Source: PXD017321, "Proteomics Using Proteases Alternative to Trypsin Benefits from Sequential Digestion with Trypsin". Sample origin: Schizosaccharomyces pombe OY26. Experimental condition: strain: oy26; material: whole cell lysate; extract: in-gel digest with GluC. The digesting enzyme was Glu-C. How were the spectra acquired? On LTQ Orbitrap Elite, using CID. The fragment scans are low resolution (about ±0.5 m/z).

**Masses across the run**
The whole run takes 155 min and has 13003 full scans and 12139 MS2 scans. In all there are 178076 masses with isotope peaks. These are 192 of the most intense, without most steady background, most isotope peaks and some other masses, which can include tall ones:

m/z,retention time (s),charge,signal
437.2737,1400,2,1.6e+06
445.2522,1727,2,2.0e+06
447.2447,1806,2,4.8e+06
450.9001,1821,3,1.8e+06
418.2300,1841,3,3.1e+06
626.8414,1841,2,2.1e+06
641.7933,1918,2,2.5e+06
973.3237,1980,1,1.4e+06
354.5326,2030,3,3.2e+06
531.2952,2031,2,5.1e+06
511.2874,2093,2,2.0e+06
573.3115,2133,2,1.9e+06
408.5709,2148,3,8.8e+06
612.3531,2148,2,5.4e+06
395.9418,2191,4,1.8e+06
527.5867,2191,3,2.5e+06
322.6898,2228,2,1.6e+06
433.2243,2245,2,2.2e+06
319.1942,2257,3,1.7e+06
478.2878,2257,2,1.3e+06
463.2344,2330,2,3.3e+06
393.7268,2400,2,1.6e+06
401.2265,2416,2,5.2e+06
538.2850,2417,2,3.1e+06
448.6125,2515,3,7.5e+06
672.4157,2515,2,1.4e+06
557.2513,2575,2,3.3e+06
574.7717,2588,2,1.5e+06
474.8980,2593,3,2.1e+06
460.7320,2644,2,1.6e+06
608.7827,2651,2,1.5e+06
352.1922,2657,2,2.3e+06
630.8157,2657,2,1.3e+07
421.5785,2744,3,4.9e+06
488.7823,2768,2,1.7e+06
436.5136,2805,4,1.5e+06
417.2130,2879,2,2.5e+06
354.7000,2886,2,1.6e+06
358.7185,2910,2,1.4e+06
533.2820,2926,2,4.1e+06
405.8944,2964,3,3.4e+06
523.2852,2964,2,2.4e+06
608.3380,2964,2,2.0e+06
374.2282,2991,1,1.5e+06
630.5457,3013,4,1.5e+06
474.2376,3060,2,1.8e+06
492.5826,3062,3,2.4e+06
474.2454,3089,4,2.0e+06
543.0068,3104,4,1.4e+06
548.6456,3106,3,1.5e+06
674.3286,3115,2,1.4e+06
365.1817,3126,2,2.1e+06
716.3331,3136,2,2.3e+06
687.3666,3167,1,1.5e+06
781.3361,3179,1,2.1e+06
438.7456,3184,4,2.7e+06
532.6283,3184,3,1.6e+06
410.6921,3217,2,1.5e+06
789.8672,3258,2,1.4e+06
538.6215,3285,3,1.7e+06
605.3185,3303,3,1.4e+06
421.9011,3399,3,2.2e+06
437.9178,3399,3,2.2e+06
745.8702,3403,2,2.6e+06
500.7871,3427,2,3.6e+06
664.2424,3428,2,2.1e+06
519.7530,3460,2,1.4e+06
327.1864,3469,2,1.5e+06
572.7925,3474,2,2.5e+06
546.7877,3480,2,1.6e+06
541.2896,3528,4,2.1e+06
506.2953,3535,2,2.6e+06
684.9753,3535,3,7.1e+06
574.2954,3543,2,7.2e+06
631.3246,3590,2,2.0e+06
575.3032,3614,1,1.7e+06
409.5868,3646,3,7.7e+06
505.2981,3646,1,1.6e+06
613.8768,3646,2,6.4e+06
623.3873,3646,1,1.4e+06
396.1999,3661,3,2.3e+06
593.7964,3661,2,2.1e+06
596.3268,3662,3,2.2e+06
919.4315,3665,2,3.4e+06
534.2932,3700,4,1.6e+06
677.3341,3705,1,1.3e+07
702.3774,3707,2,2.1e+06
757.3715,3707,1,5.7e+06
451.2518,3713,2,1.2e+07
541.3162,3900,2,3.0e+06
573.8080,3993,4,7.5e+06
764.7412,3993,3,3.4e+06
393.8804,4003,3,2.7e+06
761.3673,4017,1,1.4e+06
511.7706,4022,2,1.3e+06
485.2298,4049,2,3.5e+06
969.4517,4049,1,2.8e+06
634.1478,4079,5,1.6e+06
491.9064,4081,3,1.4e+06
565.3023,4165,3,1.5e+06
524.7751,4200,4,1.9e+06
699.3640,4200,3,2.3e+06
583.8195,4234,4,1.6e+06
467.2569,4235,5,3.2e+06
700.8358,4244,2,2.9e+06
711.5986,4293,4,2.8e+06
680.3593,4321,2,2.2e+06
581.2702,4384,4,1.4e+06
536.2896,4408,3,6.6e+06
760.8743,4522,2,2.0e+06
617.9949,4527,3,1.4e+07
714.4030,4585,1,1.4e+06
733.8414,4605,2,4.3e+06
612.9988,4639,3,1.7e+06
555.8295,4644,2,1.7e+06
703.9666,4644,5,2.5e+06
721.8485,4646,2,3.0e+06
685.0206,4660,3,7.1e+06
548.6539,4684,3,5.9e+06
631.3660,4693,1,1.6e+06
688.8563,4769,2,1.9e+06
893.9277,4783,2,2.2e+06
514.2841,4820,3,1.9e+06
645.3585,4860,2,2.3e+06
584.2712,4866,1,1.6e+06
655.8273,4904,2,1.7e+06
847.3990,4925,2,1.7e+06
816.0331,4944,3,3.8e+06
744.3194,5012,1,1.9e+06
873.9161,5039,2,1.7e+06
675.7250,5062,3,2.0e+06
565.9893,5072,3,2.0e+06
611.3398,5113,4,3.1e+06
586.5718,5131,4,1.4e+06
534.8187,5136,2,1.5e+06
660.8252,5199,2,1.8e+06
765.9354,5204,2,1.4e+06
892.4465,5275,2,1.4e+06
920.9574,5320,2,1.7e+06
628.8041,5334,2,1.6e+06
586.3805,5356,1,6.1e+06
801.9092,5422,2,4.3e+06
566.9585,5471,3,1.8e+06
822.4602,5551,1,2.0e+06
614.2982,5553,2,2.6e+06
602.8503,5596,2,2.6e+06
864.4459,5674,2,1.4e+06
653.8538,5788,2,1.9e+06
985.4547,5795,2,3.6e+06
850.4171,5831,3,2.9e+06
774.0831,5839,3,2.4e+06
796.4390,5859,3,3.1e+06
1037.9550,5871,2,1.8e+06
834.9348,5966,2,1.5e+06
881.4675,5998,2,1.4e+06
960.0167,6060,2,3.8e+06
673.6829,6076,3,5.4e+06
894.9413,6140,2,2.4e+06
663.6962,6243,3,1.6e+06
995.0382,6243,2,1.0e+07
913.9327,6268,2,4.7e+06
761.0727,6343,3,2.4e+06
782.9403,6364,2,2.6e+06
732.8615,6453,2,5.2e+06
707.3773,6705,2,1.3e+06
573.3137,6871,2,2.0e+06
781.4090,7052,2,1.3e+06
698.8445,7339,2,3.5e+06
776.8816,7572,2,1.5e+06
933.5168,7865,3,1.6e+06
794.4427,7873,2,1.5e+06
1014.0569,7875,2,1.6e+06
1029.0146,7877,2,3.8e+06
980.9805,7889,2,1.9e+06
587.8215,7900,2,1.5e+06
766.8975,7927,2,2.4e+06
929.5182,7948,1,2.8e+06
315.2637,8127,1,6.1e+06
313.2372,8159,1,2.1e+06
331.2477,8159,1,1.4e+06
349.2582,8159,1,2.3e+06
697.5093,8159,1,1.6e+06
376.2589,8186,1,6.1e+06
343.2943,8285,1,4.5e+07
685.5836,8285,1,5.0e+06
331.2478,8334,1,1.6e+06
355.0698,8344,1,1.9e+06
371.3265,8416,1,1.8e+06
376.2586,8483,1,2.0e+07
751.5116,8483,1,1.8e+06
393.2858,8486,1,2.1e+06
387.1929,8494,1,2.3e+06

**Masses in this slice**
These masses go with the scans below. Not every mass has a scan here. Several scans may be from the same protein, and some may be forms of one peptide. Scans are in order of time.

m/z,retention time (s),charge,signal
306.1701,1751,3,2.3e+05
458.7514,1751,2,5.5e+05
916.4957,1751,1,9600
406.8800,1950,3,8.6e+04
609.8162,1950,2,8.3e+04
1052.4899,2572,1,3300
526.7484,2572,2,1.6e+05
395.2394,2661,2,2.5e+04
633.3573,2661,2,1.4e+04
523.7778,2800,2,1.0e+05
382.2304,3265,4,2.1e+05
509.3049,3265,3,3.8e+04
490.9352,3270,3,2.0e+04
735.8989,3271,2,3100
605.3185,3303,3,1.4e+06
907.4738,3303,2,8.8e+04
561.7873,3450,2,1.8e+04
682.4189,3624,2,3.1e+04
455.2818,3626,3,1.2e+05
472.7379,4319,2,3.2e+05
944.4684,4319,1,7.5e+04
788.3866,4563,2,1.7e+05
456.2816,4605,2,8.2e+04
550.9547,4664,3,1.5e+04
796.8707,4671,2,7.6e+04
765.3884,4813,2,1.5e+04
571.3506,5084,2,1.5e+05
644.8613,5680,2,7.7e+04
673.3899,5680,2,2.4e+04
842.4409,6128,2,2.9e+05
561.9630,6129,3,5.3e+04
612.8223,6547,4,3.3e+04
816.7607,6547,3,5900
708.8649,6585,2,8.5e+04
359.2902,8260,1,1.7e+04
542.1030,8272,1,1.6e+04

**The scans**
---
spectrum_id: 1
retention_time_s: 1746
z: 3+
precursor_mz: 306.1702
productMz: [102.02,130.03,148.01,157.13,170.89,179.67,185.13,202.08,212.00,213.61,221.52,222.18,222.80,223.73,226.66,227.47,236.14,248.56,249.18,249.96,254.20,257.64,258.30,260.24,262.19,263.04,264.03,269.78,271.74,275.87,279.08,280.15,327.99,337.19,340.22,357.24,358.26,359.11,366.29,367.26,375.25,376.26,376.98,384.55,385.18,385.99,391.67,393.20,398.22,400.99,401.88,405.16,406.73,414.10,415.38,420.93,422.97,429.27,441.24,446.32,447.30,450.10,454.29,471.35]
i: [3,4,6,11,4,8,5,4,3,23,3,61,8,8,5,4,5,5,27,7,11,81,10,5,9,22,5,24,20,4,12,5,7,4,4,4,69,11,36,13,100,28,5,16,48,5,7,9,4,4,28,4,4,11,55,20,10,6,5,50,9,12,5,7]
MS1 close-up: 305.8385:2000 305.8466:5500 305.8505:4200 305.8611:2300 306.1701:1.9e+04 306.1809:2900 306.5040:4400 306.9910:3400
Matched peaks: 375.25 y3 | 446.32 y4 | 415.38 y7++ | 202.08 b2 | 471.35 b4 | 385.18 b7++ | 257.64 b7+++ | 358.26 b3 or y6++ | 376.26 y3 isotope | 447.30 y4 isotope
Possible peptides:
1) SNRLAARE [high]

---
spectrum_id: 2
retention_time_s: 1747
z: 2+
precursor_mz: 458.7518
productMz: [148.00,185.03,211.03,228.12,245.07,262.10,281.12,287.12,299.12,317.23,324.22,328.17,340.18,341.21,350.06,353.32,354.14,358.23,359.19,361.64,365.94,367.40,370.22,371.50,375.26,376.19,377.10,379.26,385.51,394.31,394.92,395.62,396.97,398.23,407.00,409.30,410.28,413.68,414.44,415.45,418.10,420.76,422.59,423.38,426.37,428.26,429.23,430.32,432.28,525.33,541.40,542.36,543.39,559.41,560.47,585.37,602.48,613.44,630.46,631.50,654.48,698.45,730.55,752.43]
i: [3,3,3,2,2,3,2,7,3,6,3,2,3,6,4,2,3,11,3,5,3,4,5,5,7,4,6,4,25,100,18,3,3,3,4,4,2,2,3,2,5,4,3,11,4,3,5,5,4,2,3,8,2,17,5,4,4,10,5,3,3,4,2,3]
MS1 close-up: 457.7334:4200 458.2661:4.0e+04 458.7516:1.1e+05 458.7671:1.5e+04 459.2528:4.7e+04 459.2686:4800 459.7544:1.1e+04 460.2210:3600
Matched peaks: 375.26 y3 | 559.41 y5 | 358.23 b3 | 613.44 b6 | 385.51 b7++ | 428.26 y4-H2O | 429.23 y4-NH3 | 541.40 y5-H2O | 698.45 y6-NH3 | 185.03 b2-NH3 | 340.18 b3-H2O | 341.21 b3-NH3 | 525.33 b5-NH3 | 752.43 b7-NH3 | 359.19 b3 isotope | 560.47 y5 isotope
Possible peptides:
1) SNRLAARE [high]

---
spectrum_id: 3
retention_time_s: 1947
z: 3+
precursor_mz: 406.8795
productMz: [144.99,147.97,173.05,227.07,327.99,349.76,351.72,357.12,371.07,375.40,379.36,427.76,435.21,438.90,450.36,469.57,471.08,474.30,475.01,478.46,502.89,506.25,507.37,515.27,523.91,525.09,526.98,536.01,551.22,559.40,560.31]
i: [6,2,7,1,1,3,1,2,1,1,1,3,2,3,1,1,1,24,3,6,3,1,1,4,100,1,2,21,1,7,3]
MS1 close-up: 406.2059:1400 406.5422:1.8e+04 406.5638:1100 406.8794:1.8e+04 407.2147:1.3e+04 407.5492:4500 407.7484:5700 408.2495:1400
Matched peaks: 438.90 y7++ | 474.30 y8++ | 523.91 y9++ | 349.76 y9+++ | 559.40 y10++ | 173.05 b2 | 536.01 b10++ | 144.99 a2
Possible peptides:
1) TAVAKNQAMRE [high]

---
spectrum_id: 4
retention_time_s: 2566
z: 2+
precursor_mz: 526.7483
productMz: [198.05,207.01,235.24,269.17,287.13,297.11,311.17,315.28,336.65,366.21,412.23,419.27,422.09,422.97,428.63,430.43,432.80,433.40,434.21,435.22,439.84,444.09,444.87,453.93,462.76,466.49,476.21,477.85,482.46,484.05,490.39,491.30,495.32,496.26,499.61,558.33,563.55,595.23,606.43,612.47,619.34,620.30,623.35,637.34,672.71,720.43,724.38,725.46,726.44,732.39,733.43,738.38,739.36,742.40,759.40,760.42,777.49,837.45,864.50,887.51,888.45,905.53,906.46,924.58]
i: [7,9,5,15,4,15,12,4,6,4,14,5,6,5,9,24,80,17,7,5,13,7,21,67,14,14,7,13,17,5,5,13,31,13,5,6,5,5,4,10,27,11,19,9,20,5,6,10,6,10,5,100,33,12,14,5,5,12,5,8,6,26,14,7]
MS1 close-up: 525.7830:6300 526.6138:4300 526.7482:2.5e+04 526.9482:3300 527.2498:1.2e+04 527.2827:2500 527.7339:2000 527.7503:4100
Matched peaks: 311.17 y2 | 495.32 y4 | 623.35 y5 | 738.38 y6 | 837.45 y7 | 419.27 y7++ | 924.58 y8 | 462.76 y8++ | 491.30 y9++ | 315.28 b4 | 558.33 b6 | 742.40 b8 | 905.53 b9 | 606.43 y5-NH3 | 720.43 y6-H2O | 198.05 b3-H2O | 412.23 b5-H2O | 637.34 b7-H2O | 724.38 b8-H2O | 725.46 b8-NH3 | 887.51 b9-H2O | 496.26 y4 isotope | 726.44 b8-NH3 isotope | 739.36 y6 isotope
Possible peptides:
1) AGSVDKPSYE [high]

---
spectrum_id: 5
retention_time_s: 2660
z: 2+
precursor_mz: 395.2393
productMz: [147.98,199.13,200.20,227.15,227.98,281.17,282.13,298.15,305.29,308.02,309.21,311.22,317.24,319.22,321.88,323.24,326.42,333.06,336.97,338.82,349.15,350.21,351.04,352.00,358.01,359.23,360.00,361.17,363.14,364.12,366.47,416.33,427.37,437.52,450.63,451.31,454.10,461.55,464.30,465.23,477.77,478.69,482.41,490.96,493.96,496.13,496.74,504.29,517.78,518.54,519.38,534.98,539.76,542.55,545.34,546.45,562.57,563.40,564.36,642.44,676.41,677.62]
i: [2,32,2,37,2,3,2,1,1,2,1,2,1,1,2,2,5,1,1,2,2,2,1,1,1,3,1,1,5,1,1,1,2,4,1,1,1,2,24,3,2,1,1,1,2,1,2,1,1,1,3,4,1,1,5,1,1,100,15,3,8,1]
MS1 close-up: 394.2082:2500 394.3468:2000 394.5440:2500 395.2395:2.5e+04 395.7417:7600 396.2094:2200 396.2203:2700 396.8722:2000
Matched peaks: 147.98 y1 | 363.14 y3 | 464.30 y4 | 563.40 y5 | 676.41 y6 | 227.15 b2 | 326.42 b3 | 642.44 b6 | 545.34 y5-H2O | 199.13 a2 | 364.12 y3 isotope | 465.23 y4 isotope | 546.45 y5-H2O isotope | 564.36 y5 isotope
Possible peptides:
1) ILVTSKE [high]

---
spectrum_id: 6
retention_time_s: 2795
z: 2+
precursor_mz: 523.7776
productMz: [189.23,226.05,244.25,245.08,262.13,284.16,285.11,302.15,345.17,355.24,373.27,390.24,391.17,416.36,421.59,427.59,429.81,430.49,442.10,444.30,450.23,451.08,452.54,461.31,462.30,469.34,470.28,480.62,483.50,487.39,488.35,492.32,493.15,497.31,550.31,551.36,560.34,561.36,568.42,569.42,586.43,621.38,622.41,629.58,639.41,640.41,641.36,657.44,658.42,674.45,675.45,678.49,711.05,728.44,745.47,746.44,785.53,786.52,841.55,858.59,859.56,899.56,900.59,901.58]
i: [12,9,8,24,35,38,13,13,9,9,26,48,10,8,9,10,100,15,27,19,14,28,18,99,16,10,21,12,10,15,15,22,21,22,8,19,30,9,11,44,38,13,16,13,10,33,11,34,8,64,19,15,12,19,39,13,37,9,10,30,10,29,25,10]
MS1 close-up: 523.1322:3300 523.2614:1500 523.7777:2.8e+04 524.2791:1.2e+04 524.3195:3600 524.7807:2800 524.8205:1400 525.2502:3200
Matched peaks: 262.13 y2 | 390.24 y3 | 461.31 y4 | 560.34 y5 | 674.45 y6 | 745.47 y7 | 858.59 y8 | 429.81 y8++ | 189.23 b2 | 302.15 b3 | 373.27 b4 | 487.39 b5 | 586.43 b6 | 657.44 b7 | 785.53 b8 | 899.56 b9 | 444.30 y4-NH3 | 728.44 y7-NH3 | 841.55 y8-NH3 | 284.16 b3-H2O | 355.24 b4-H2O | 469.34 b5-H2O | 470.28 b5-NH3 | 568.42 b6-H2O | 639.41 b7-H2O | 640.41 b7-NH3 | 391.17 y3 isotope | 462.30 y4 isotope | 561.36 y5 isotope | 641.36 b7-NH3 isotope | 658.42 b7 isotope | 675.45 y6 isotope | 746.44 y7 isotope | 786.52 b8 isotope | 859.56 y8 isotope
Possible peptides:
1) STLANVAKNE [high]

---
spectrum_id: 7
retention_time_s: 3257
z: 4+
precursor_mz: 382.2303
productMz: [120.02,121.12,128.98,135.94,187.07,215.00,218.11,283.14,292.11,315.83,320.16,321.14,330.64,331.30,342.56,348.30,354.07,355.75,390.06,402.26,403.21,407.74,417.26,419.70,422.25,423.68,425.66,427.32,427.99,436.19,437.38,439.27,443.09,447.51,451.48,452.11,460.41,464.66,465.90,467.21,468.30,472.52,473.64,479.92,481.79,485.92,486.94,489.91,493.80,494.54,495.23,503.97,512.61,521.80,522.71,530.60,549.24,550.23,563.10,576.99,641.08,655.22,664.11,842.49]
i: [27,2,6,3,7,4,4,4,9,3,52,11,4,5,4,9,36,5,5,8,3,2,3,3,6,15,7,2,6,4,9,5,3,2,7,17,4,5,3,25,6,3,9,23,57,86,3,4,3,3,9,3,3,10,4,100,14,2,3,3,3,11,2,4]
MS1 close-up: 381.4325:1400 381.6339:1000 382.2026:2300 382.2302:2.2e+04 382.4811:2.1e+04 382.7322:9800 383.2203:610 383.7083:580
Matched peaks: 218.11 y2 | 331.30 y3 | 402.26 y4 | 530.60 y9++ | 354.07 y9+++ | 320.16 b2 | 467.21 b3 | 655.22 b10++ | 479.92 b11+++ | 292.11 a2 | 439.27 a3 | 481.79 y8++ or b7++ | 120.02 imm. F | 135.94 imm. Y | 403.21 y4 isotope | 468.30 b3 isotope
Possible peptides:
1) RYFPLRKYALKA [high]

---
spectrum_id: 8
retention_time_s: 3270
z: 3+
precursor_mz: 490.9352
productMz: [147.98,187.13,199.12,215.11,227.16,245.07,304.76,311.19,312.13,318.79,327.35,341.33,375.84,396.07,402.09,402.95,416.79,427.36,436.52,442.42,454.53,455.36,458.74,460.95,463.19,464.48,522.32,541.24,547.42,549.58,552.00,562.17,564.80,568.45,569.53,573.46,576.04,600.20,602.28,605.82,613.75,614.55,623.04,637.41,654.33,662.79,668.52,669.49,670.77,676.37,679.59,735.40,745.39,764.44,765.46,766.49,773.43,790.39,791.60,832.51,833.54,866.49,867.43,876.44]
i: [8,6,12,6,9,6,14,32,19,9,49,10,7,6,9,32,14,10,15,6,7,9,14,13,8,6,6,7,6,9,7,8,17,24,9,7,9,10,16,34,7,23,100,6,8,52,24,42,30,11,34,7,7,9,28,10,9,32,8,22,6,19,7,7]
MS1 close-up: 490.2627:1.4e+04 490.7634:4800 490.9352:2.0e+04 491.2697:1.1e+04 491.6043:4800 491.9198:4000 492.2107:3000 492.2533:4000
Matched peaks: 147.98 y1 | 547.42 y4 | 676.37 y5 | 790.39 y6 | 623.04 y10++ | 679.59 y11++ | 227.16 b2 | 568.45 b5 | 341.33 b6++ | 605.82 b10++ | 662.79 b11++ | 245.07 y2-NH3 | 199.12 a2 | 327.35 a3 | 569.53 b5 isotope
Possible peptides:
1) ILKNVLNERENE [high]

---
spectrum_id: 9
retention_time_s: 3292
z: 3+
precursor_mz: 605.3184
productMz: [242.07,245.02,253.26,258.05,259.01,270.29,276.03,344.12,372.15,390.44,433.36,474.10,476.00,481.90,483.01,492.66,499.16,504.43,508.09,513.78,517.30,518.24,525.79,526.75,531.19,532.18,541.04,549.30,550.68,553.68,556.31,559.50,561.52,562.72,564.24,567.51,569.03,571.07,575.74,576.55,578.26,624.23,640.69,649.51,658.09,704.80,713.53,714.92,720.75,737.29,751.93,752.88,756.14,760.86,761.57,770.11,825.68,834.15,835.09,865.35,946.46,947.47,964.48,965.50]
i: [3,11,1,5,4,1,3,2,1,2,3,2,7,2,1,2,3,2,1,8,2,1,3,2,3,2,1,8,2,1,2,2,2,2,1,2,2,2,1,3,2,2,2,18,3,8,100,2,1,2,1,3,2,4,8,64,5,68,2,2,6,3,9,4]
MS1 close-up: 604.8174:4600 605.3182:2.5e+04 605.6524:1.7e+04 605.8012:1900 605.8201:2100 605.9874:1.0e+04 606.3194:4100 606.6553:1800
Matched peaks: 276.03 y2 | 517.30 y4 | 549.30 b9++ | 649.51 b11++ | 713.53 b12++ | 770.11 b13++ | 513.78 b13+++ | 834.15 b14++ | 258.05 y2-H2O | 499.16 y4-H2O | 704.80 b12-H2O++ or b12-NH3++
Possible peptides:
1) LRKQSQENLAEQLQE [high]

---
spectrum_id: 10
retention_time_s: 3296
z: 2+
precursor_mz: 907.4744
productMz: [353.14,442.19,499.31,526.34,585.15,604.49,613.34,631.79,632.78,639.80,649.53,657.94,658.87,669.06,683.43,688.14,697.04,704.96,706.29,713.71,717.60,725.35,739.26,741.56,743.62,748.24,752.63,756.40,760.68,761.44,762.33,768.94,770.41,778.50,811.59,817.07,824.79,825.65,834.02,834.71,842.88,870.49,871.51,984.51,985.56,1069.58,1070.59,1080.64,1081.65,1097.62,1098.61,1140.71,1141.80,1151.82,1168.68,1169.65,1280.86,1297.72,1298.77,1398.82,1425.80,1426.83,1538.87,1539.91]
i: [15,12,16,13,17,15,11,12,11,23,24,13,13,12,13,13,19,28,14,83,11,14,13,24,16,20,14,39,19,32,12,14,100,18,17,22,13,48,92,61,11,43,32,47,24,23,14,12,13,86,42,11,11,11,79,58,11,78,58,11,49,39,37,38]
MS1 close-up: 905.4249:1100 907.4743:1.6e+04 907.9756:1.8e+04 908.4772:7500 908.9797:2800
Matched peaks: 526.34 b4 | 613.34 b5 | 741.56 b6 | 870.49 b7 | 984.51 b8 | 1097.62 b9 | 1168.68 b10 | 1297.72 b11 | 649.53 b11++ | 1425.80 b12 | 1538.87 b13 | 834.02 b14++ | 499.31 y4-H2O | 1080.64 b9-NH3 | 1140.71 a10 | 985.56 b8 isotope | 1098.61 b9 isotope | 1169.65 b10 isotope | 1298.77 b11 isotope | 1426.83 b12 isotope | 1539.91 b13 isotope
Possible peptides:
1) LRKQSQENLAEQLQE [high]

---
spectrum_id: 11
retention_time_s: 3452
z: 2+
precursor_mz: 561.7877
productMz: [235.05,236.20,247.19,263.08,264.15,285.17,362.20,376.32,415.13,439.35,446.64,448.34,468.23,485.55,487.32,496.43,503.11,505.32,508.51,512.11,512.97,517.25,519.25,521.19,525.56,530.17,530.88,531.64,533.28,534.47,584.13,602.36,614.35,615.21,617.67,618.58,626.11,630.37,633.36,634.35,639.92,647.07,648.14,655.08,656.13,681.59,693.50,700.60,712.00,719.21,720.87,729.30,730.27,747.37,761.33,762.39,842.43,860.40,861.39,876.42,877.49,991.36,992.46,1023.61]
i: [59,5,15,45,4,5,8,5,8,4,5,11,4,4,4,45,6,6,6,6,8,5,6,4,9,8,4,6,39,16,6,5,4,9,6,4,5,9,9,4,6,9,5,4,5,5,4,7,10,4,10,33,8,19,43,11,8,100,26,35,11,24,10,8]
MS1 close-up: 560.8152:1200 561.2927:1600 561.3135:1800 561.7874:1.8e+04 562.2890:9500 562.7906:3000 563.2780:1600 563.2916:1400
Matched peaks: 247.19 y2 | 505.32 y4 | 633.36 y5 | 761.33 y6 | 860.40 y7 | 1023.61 y8 | 263.08 b2 | 362.20 b3 | 747.37 b6 | 876.42 b7 | 991.36 b8 | 496.43 b8++ | 615.21 y5-H2O | 842.43 y7-H2O | 729.30 b6-H2O | 235.05 a2 | 634.35 y5 isotope | 730.27 b6-H2O isotope | 762.39 y6 isotope | 861.39 y7 isotope | 877.49 b7 isotope | 992.46 b8 isotope
Possible peptides:
1) VYVKQEEDL [high]

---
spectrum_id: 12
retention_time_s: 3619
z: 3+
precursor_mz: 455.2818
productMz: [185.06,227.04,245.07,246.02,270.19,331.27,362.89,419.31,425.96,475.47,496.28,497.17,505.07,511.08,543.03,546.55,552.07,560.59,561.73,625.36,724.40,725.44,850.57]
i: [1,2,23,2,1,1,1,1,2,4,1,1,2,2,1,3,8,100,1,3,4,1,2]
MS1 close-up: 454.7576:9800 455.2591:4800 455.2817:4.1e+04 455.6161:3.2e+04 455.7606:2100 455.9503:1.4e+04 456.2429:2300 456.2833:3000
Matched peaks: 245.07 y2 | 560.59 b11++
Possible peptides:
1) GLVKKGVIVPQPE [fairly high]

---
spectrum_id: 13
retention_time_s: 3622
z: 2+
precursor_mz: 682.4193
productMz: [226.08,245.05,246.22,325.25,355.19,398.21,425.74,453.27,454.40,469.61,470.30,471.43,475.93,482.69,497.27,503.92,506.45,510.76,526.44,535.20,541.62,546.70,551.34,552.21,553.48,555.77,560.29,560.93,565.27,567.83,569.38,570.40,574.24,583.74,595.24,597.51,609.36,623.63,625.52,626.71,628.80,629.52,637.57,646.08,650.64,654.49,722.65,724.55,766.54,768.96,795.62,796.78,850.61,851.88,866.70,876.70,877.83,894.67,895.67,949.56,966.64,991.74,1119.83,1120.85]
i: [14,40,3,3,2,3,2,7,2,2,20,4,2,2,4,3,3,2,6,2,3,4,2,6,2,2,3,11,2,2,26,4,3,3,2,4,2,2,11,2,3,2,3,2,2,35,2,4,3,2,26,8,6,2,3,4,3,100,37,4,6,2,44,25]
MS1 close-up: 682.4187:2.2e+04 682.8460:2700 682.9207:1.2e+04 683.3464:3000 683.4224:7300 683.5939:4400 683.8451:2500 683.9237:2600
Matched peaks: 245.05 y2 | 470.30 y4 | 569.38 y5 | 966.64 y9 | 597.51 y11++ | 526.44 b5 | 795.62 b8 | 894.67 b9 | 991.74 b10 | 1119.83 b11 | 453.27 y4-NH3 | 551.34 y5-H2O | 949.56 y9-NH3 | 876.70 b9-H2O | 866.70 a9 | 454.40 y4-NH3 isotope | 471.43 y4 isotope | 570.40 y5 isotope | 796.78 b8 isotope | 877.83 b9-H2O isotope | 895.67 b9 isotope | 1120.85 b11 isotope
Possible peptides:
1) GLVKKGVIVPQPE [high]

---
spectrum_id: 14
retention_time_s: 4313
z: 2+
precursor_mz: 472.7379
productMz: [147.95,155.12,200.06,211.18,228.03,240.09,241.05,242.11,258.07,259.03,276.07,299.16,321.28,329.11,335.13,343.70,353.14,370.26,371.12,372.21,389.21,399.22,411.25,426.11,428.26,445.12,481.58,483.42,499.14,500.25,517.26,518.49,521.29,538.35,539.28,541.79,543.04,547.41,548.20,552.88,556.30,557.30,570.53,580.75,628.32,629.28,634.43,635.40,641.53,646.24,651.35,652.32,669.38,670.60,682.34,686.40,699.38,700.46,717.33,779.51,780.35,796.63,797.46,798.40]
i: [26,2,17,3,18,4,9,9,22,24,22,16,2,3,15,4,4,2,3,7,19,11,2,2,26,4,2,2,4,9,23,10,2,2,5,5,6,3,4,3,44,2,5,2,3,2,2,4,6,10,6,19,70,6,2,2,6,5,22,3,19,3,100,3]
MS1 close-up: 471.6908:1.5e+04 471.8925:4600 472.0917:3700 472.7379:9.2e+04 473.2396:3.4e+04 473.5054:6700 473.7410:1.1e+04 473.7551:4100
Compared with scan 10, this peptide measures about 869.47 Da lighter. Moved by the same mass: scan 10's b9 to 228.03 (b2 here), b10 to 299.16 (b3 here), b11 to 428.26 (b4 here), b12 to 556.30 (b5 here), b13 to 669.38 (b6 here).
Matched peaks: 147.95 y1 | 276.07 y2 | 389.21 y3 | 517.26 y4 | 646.24 y5 | 717.33 y6 | 228.03 b2 | 299.16 b3 | 428.26 b4 | 556.30 b5 | 669.38 b6 | 797.46 b7 | 258.07 y2-H2O | 259.03 y2-NH3 | 371.12 y3-H2O | 372.21 y3-NH3 | 500.25 y4-NH3 | 628.32 y5-H2O | 699.38 y6-H2O | 211.18 b2-NH3 | 411.25 b4-NH3 | 539.28 b5-NH3 | 651.35 b6-H2O | 652.32 b6-NH3 | 780.35 b7-NH3 | 200.06 a2 | 557.30 b5 isotope | 798.40 b7 isotope
Possible peptides:
1) NLAEQLQE [high]

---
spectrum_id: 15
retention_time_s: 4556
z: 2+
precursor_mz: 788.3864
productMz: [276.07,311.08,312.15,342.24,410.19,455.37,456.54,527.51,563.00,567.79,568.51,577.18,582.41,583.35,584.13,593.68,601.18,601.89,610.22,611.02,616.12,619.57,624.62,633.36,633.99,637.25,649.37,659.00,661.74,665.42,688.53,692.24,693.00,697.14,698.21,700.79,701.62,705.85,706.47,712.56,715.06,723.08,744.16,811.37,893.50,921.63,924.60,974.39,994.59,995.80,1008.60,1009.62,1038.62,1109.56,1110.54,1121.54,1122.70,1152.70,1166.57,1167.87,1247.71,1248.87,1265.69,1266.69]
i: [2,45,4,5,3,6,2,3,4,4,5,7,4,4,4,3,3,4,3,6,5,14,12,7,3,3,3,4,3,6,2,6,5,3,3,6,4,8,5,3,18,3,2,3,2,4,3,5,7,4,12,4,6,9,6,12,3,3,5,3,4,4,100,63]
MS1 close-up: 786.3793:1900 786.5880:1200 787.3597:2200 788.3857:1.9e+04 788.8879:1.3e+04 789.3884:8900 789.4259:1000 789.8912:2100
Matched peaks: 311.08 y2 | 410.19 y3 | 582.41 y5 | 1008.60 y9 | 1121.54 y10 | 342.24 b3 | 455.37 b4 | 568.51 b5 | 893.50 b8 | 994.59 b9 | 1109.56 b10 | 1166.57 b11 | 1265.69 b12 | 715.06 b13++ | 1247.71 b12-H2O | 705.85 b13-H2O++ | 456.54 b4 isotope | 1009.62 y9 isotope | 1110.54 b10 isotope | 1122.70 y10 isotope | 1266.69 b12 isotope
Possible peptides:
1) LNNIISHTTDGVYE [high]

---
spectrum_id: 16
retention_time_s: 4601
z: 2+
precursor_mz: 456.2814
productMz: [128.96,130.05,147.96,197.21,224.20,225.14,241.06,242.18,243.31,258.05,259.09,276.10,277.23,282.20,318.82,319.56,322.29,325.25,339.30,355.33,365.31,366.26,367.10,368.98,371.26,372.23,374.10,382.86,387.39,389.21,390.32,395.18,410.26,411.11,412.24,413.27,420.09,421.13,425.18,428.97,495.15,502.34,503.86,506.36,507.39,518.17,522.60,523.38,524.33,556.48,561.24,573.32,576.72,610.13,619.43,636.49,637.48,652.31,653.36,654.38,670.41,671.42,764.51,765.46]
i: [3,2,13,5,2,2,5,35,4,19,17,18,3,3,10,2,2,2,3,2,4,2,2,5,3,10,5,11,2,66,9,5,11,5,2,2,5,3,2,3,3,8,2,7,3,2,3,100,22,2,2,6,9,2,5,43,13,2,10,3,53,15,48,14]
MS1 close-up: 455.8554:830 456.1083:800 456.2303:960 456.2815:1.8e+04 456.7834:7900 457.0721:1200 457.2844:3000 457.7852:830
Matched peaks: 147.96 y1 | 276.10 y2 | 389.21 y3 | 502.34 y4 | 573.32 y5 | 670.41 y6 | 242.18 b2 | 339.30 b3 | 410.26 b4 | 523.38 b5 | 636.49 b6 | 318.82 b6++ | 764.51 b7 | 382.86 b7++ | 258.05 y2-H2O | 371.26 y3-H2O | 372.23 y3-NH3 | 652.31 y6-H2O | 653.36 y6-NH3 | 224.20 b2-H2O | 322.29 b3-NH3 | 506.36 b5-NH3 | 619.43 b6-NH3 | 390.32 y3 isotope | 507.39 b5-NH3 isotope | 524.33 b5 isotope | 637.48 b6 isotope | 654.38 y6-NH3 isotope | 671.42 y6 isotope
Possible peptides:
1) KLPALLQE [high]

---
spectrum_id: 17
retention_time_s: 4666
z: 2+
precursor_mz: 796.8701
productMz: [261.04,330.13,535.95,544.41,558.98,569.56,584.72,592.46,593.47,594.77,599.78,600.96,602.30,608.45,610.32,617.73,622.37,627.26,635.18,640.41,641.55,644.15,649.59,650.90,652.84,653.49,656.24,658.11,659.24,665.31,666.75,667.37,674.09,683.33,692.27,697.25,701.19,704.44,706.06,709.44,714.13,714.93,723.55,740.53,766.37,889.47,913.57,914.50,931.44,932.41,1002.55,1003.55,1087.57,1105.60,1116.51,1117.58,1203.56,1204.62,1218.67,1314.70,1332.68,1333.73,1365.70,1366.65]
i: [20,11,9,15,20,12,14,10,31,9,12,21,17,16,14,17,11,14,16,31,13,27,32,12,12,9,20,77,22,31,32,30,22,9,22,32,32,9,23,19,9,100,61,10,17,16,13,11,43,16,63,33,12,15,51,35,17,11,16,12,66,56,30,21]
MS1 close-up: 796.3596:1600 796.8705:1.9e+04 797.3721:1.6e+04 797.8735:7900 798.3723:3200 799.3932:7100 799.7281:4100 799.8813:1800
Matched peaks: 1218.67 y12 | 1365.70 y13 | 683.33 y13++ | 640.41 b6 | 931.44 b9 | 1002.55 b10 | 1116.51 b11 | 558.98 b11++ | 1203.56 b12 | 602.30 b12++ | 1332.68 b13 | 723.55 b14++ | 622.37 b6-H2O | 766.37 b8-H2O | 913.57 b9-H2O | 1314.70 b13-H2O | 641.55 b6 isotope | 932.41 b9 isotope | 1003.55 b10 isotope | 1117.58 b11 isotope | 1204.62 b12 isotope | 1333.73 b13 isotope | 1366.65 y13 isotope
Possible peptides:
1) VQFGHAGSFANSELE [high]

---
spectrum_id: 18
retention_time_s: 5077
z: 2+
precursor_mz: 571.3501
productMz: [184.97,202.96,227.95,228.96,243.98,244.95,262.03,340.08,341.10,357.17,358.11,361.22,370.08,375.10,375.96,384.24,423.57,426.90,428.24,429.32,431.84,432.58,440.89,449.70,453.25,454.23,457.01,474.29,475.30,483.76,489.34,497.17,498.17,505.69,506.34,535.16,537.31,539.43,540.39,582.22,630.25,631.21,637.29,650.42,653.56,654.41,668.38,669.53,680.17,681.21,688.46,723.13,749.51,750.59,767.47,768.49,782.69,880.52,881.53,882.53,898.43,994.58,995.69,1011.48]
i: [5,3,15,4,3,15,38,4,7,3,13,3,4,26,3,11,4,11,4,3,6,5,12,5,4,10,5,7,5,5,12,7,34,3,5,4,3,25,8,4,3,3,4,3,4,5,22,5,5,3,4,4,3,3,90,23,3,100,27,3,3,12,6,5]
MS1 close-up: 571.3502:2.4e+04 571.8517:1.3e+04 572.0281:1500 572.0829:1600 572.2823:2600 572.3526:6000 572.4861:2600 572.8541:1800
Matched peaks: 262.03 y2 | 375.10 y3 | 474.29 y4 | 688.46 y6 | 184.97 b2 | 341.10 b3 | 454.23 b4 | 668.38 b6 | 767.47 b7 | 384.24 b7++ | 880.52 b8 | 440.89 b8++ | 994.58 b9 | 498.17 b9++ | 243.98 y2-H2O | 244.95 y2-NH3 | 357.17 y3-H2O | 358.11 y3-NH3 | 1011.48 y9-NH3 | 650.42 b6-H2O | 749.51 b7-H2O | 539.43 a5 | 375.96 y3 isotope | 669.53 b6 isotope | 768.49 b7 isotope | 881.53 b8 isotope | 995.69 b9 isotope
Possible peptides:
1) IARILTVINE [high]

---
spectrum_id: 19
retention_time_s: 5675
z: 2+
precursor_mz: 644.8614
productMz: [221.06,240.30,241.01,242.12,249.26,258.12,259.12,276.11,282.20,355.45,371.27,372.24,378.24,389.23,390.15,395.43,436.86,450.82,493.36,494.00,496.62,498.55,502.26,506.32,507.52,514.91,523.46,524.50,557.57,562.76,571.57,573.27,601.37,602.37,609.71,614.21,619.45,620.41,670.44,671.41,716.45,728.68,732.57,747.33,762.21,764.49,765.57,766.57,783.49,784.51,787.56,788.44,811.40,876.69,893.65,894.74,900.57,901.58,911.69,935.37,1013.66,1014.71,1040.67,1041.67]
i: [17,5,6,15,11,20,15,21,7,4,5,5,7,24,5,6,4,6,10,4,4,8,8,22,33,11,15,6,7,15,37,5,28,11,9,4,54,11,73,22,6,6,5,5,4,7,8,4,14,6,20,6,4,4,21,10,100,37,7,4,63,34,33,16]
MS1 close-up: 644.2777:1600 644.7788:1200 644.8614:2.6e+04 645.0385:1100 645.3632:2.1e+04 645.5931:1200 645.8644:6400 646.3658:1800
Compared with scan 16, this peptide measures about 377.16 Da heavier. The peaks in common include that scan's y2, y3, y4 and y6. Moved by the same mass: that scan's b2 to 619.45 (b5 here), b3 to 716.45 (b6 here), b4 to 787.56 (b7 here), b5 to 900.57 (b8 here), b6 to 1013.66 (b9 here).
Matched peaks: 276.11 y2 | 389.23 y3 | 502.26 y4 | 670.44 y6 | 783.49 y7 | 911.69 y8 | 1040.67 y9 | 249.26 b2 | 378.24 b3 | 506.32 b4 | 619.45 b5 | 716.45 b6 | 787.56 b7 | 900.57 b8 | 1013.66 b9 | 507.52 b9++ | 571.57 b10++ | 258.12 y2-H2O | 371.27 y3-H2O | 372.24 y3-NH3 | 765.57 y7-H2O | 893.65 y8-H2O | 601.37 b5-H2O | 221.06 a2 | 390.15 y3 isotope | 620.41 b5 isotope | 671.41 y6 isotope | 784.51 y7 isotope | 788.44 b7 isotope | 894.74 y8-H2O isotope | 901.58 b8 isotope | 1014.71 b9 isotope | 1041.67 y9 isotope
Possible peptides:
1) TFEKLPALLQE [high]

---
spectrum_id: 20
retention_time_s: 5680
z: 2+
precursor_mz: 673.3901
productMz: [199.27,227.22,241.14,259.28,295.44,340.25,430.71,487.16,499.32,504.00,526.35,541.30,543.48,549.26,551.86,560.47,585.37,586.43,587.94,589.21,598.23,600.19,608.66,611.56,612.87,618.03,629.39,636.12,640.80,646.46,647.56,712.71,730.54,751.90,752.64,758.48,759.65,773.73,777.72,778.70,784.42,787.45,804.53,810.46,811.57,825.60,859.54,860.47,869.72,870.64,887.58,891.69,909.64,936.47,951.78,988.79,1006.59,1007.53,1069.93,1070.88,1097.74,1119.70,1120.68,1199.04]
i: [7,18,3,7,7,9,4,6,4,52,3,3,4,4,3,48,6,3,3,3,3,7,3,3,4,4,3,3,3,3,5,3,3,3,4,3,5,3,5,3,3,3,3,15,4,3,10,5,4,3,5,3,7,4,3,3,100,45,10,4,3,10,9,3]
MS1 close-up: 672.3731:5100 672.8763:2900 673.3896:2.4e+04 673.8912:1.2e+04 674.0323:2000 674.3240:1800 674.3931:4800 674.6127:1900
Matched peaks: 810.46 y6 | 909.64 y7 | 1006.59 y8 | 504.00 y8++ | 1119.70 y9 | 560.47 y9++ | 227.22 b2 | 340.25 b3 | 1069.93 b9 | 629.39 y5-H2O | 199.27 a2 | 811.57 y6 isotope | 1007.53 y8 isotope | 1070.88 b9 isotope | 1120.68 y9 isotope
Possible peptides:
1) ILLPVYRTIEE [high]

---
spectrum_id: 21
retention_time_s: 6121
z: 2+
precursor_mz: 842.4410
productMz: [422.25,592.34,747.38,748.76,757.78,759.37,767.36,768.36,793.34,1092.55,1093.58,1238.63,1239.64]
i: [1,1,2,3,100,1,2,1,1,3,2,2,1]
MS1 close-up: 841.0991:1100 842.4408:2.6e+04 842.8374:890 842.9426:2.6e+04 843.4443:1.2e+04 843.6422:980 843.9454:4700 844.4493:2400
Matched peaks: 767.36 y6 | 1092.55 y9 | 757.78 y13++ | 592.34 b6 | 768.36 y6 isotope | 1093.58 y9 isotope
Possible peptides:
1) VAPPNIPLDYAWAKE [fairly high]

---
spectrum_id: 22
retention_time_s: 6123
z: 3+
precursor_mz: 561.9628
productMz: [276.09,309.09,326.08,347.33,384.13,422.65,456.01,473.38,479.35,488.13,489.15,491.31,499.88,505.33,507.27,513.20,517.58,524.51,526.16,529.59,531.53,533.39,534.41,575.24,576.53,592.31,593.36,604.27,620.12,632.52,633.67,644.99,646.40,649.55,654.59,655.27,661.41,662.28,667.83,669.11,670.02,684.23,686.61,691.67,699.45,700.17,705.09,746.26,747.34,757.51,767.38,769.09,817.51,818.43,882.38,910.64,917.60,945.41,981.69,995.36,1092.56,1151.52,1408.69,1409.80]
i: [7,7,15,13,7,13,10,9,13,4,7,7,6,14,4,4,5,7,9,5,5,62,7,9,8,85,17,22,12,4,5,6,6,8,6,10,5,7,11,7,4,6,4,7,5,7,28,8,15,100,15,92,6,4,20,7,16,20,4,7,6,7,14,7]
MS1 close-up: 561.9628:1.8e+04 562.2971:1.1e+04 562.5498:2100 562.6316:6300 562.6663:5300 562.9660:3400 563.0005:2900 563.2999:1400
Same neutral mass as scan 21, at another charge and at about the same time. The peaks in common include scan 21's b6, y6, y9 and y13++.
Matched peaks: 276.09 y2 | 347.33 y3 | 533.39 y4 | 604.27 y5 | 767.38 y6 | 882.38 y7 | 995.36 y8 | 1092.56 y9 | 757.51 y13++ | 479.35 b5 | 592.31 b6 | 917.60 b9 | 1151.52 b11 | 576.53 b11++ | 1408.69 b13 | 705.09 b13++ | 769.09 b14++ | 575.24 b6-NH3 | 534.41 y4 isotope | 593.36 b6 isotope | 1409.80 b13 isotope
Possible peptides:
1) VAPPNIPLDYAWAKE [high]

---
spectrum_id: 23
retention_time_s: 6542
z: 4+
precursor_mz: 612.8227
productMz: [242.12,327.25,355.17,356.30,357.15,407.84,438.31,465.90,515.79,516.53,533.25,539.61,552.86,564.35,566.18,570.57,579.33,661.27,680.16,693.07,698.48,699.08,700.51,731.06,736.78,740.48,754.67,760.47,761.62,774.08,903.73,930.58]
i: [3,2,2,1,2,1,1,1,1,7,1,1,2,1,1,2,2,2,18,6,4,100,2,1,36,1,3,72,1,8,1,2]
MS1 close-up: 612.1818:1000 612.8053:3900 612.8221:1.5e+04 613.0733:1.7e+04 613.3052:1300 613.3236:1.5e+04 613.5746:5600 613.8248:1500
Matched peaks: 680.16 y17+++ | 699.08 y18+++ | 736.78 y19+++ | 242.12 b3 | 355.17 b4 | 760.47 b15++
Possible peptides:
1) GIAIGGDRYPGTTFIDHLIRFE [fairly high]

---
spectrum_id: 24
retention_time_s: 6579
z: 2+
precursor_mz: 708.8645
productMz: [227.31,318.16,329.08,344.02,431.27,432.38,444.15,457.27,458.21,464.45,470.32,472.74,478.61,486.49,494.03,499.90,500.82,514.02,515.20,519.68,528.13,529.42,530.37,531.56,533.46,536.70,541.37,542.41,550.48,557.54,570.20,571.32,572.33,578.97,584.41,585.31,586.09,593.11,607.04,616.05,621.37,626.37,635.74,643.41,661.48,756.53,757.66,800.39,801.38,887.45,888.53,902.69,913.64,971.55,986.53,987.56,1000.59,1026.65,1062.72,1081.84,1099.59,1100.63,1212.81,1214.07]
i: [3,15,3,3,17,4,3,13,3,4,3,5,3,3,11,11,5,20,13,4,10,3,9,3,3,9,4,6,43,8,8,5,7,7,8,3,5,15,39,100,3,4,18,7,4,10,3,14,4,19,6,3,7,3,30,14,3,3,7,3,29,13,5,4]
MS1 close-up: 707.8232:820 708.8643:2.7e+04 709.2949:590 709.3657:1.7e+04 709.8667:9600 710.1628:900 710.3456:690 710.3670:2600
Matched peaks: 318.16 y3 | 431.27 y4 | 530.37 y5 | 661.48 y6 | 902.69 y8 | 1062.72 y9 | 616.05 y11++ | 515.20 b5 | 887.45 b8 | 986.53 b9 | 494.03 b9++ | 1099.59 b10 | 550.48 b10++ | 607.04 b11++ or y11-H2O++ | 756.53 b7 or y7-H2O | 432.38 y4 isotope | 531.56 y5 isotope | 888.53 b8 isotope | 987.56 b9 isotope | 1100.63 b10 isotope
Possible peptides:
1) ADPAC[Carbamidomethyl]KLMVLLGE [high]

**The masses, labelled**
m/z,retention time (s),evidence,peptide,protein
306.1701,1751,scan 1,SNRLAARE,rpl35
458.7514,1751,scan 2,SNRLAARE,rpl35
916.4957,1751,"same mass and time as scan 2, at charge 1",SNRLAARE,rpl35
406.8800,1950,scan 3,TAVAKNQAMRE,SPBC1703.07
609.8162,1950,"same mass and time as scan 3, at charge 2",TAVAKNQAMRE,SPBC1703.07
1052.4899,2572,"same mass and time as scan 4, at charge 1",AGSVDKPSYE,SPBC1703.07
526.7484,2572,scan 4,AGSVDKPSYE,SPBC1703.07
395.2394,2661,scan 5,ILVTSKE,SPBC1703.07
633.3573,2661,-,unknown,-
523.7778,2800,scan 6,STLANVAKNE,SPBC21C3.12c
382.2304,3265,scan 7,RYFPLRKYALKA,rpl35
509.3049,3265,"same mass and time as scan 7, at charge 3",RYFPLRKYALKA,rpl35
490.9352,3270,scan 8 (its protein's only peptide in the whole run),ILKNVLNERENE,sim3 (rests on one peptide)
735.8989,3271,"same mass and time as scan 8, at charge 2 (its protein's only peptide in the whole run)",ILKNVLNERENE,sim3 (rests on one peptide)
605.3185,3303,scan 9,LRKQSQENLAEQLQE,rpl35
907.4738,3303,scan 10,LRKQSQENLAEQLQE,rpl35
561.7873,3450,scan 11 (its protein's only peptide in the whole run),VYVKQEEDL,cnd3 (rests on one peptide)
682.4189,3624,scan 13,GLVKKGVIVPQPE,SPBC1703.07
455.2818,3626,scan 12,GLVKKGVIVPQPE,SPBC1703.07
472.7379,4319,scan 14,NLAEQLQE,rpl35
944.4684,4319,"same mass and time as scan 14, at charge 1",NLAEQLQE,rpl35
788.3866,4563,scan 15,LNNIISHTTDGVYE,SPBC1703.07
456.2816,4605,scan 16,KLPALLQE,SPBC1703.07
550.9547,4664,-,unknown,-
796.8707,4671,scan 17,VQFGHAGSFANSELE,SPBC1703.07
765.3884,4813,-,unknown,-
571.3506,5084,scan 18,IARILTVINE,rpl35
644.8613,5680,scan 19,TFEKLPALLQE,SPBC1703.07
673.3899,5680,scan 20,ILLPVYRTIEE,SPBC1703.07
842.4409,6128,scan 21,VAPPNIPLDYAWAKE,SPBC1703.07
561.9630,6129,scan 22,VAPPNIPLDYAWAKE,SPBC1703.07
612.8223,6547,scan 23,GIAIGGDRYPGTTFIDHLIRFE,SPBC1703.07
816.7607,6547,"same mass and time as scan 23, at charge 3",GIAIGGDRYPGTTFIDHLIRFE,SPBC1703.07
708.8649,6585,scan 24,ADPAC[Carbamidomethyl]KLMVLLGE,SPBC1703.07
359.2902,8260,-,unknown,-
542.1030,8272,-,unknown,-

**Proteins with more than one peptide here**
- Scans 1, 2, 7, 9, 10, 14 and 18: 5 peptides of Large ribosomal subunit protein uL29 (rpl35, O74904). These scans cover residues 8-22, 53-70 and 111-122 of its 122 residues.
- Scans 3, 4, 5, 12, 13, 15, 16, 17, 19, 20, 21, 22, 23 and 24: 12 peptides of Probable ATP-citrate synthase subunit 1 (SPBC1703.07, Q9P7W3). These scans cover residues 2-11, 68-78, 129-135, 190-238, 276-301, 309-319 and 323-350 of its 615 residues.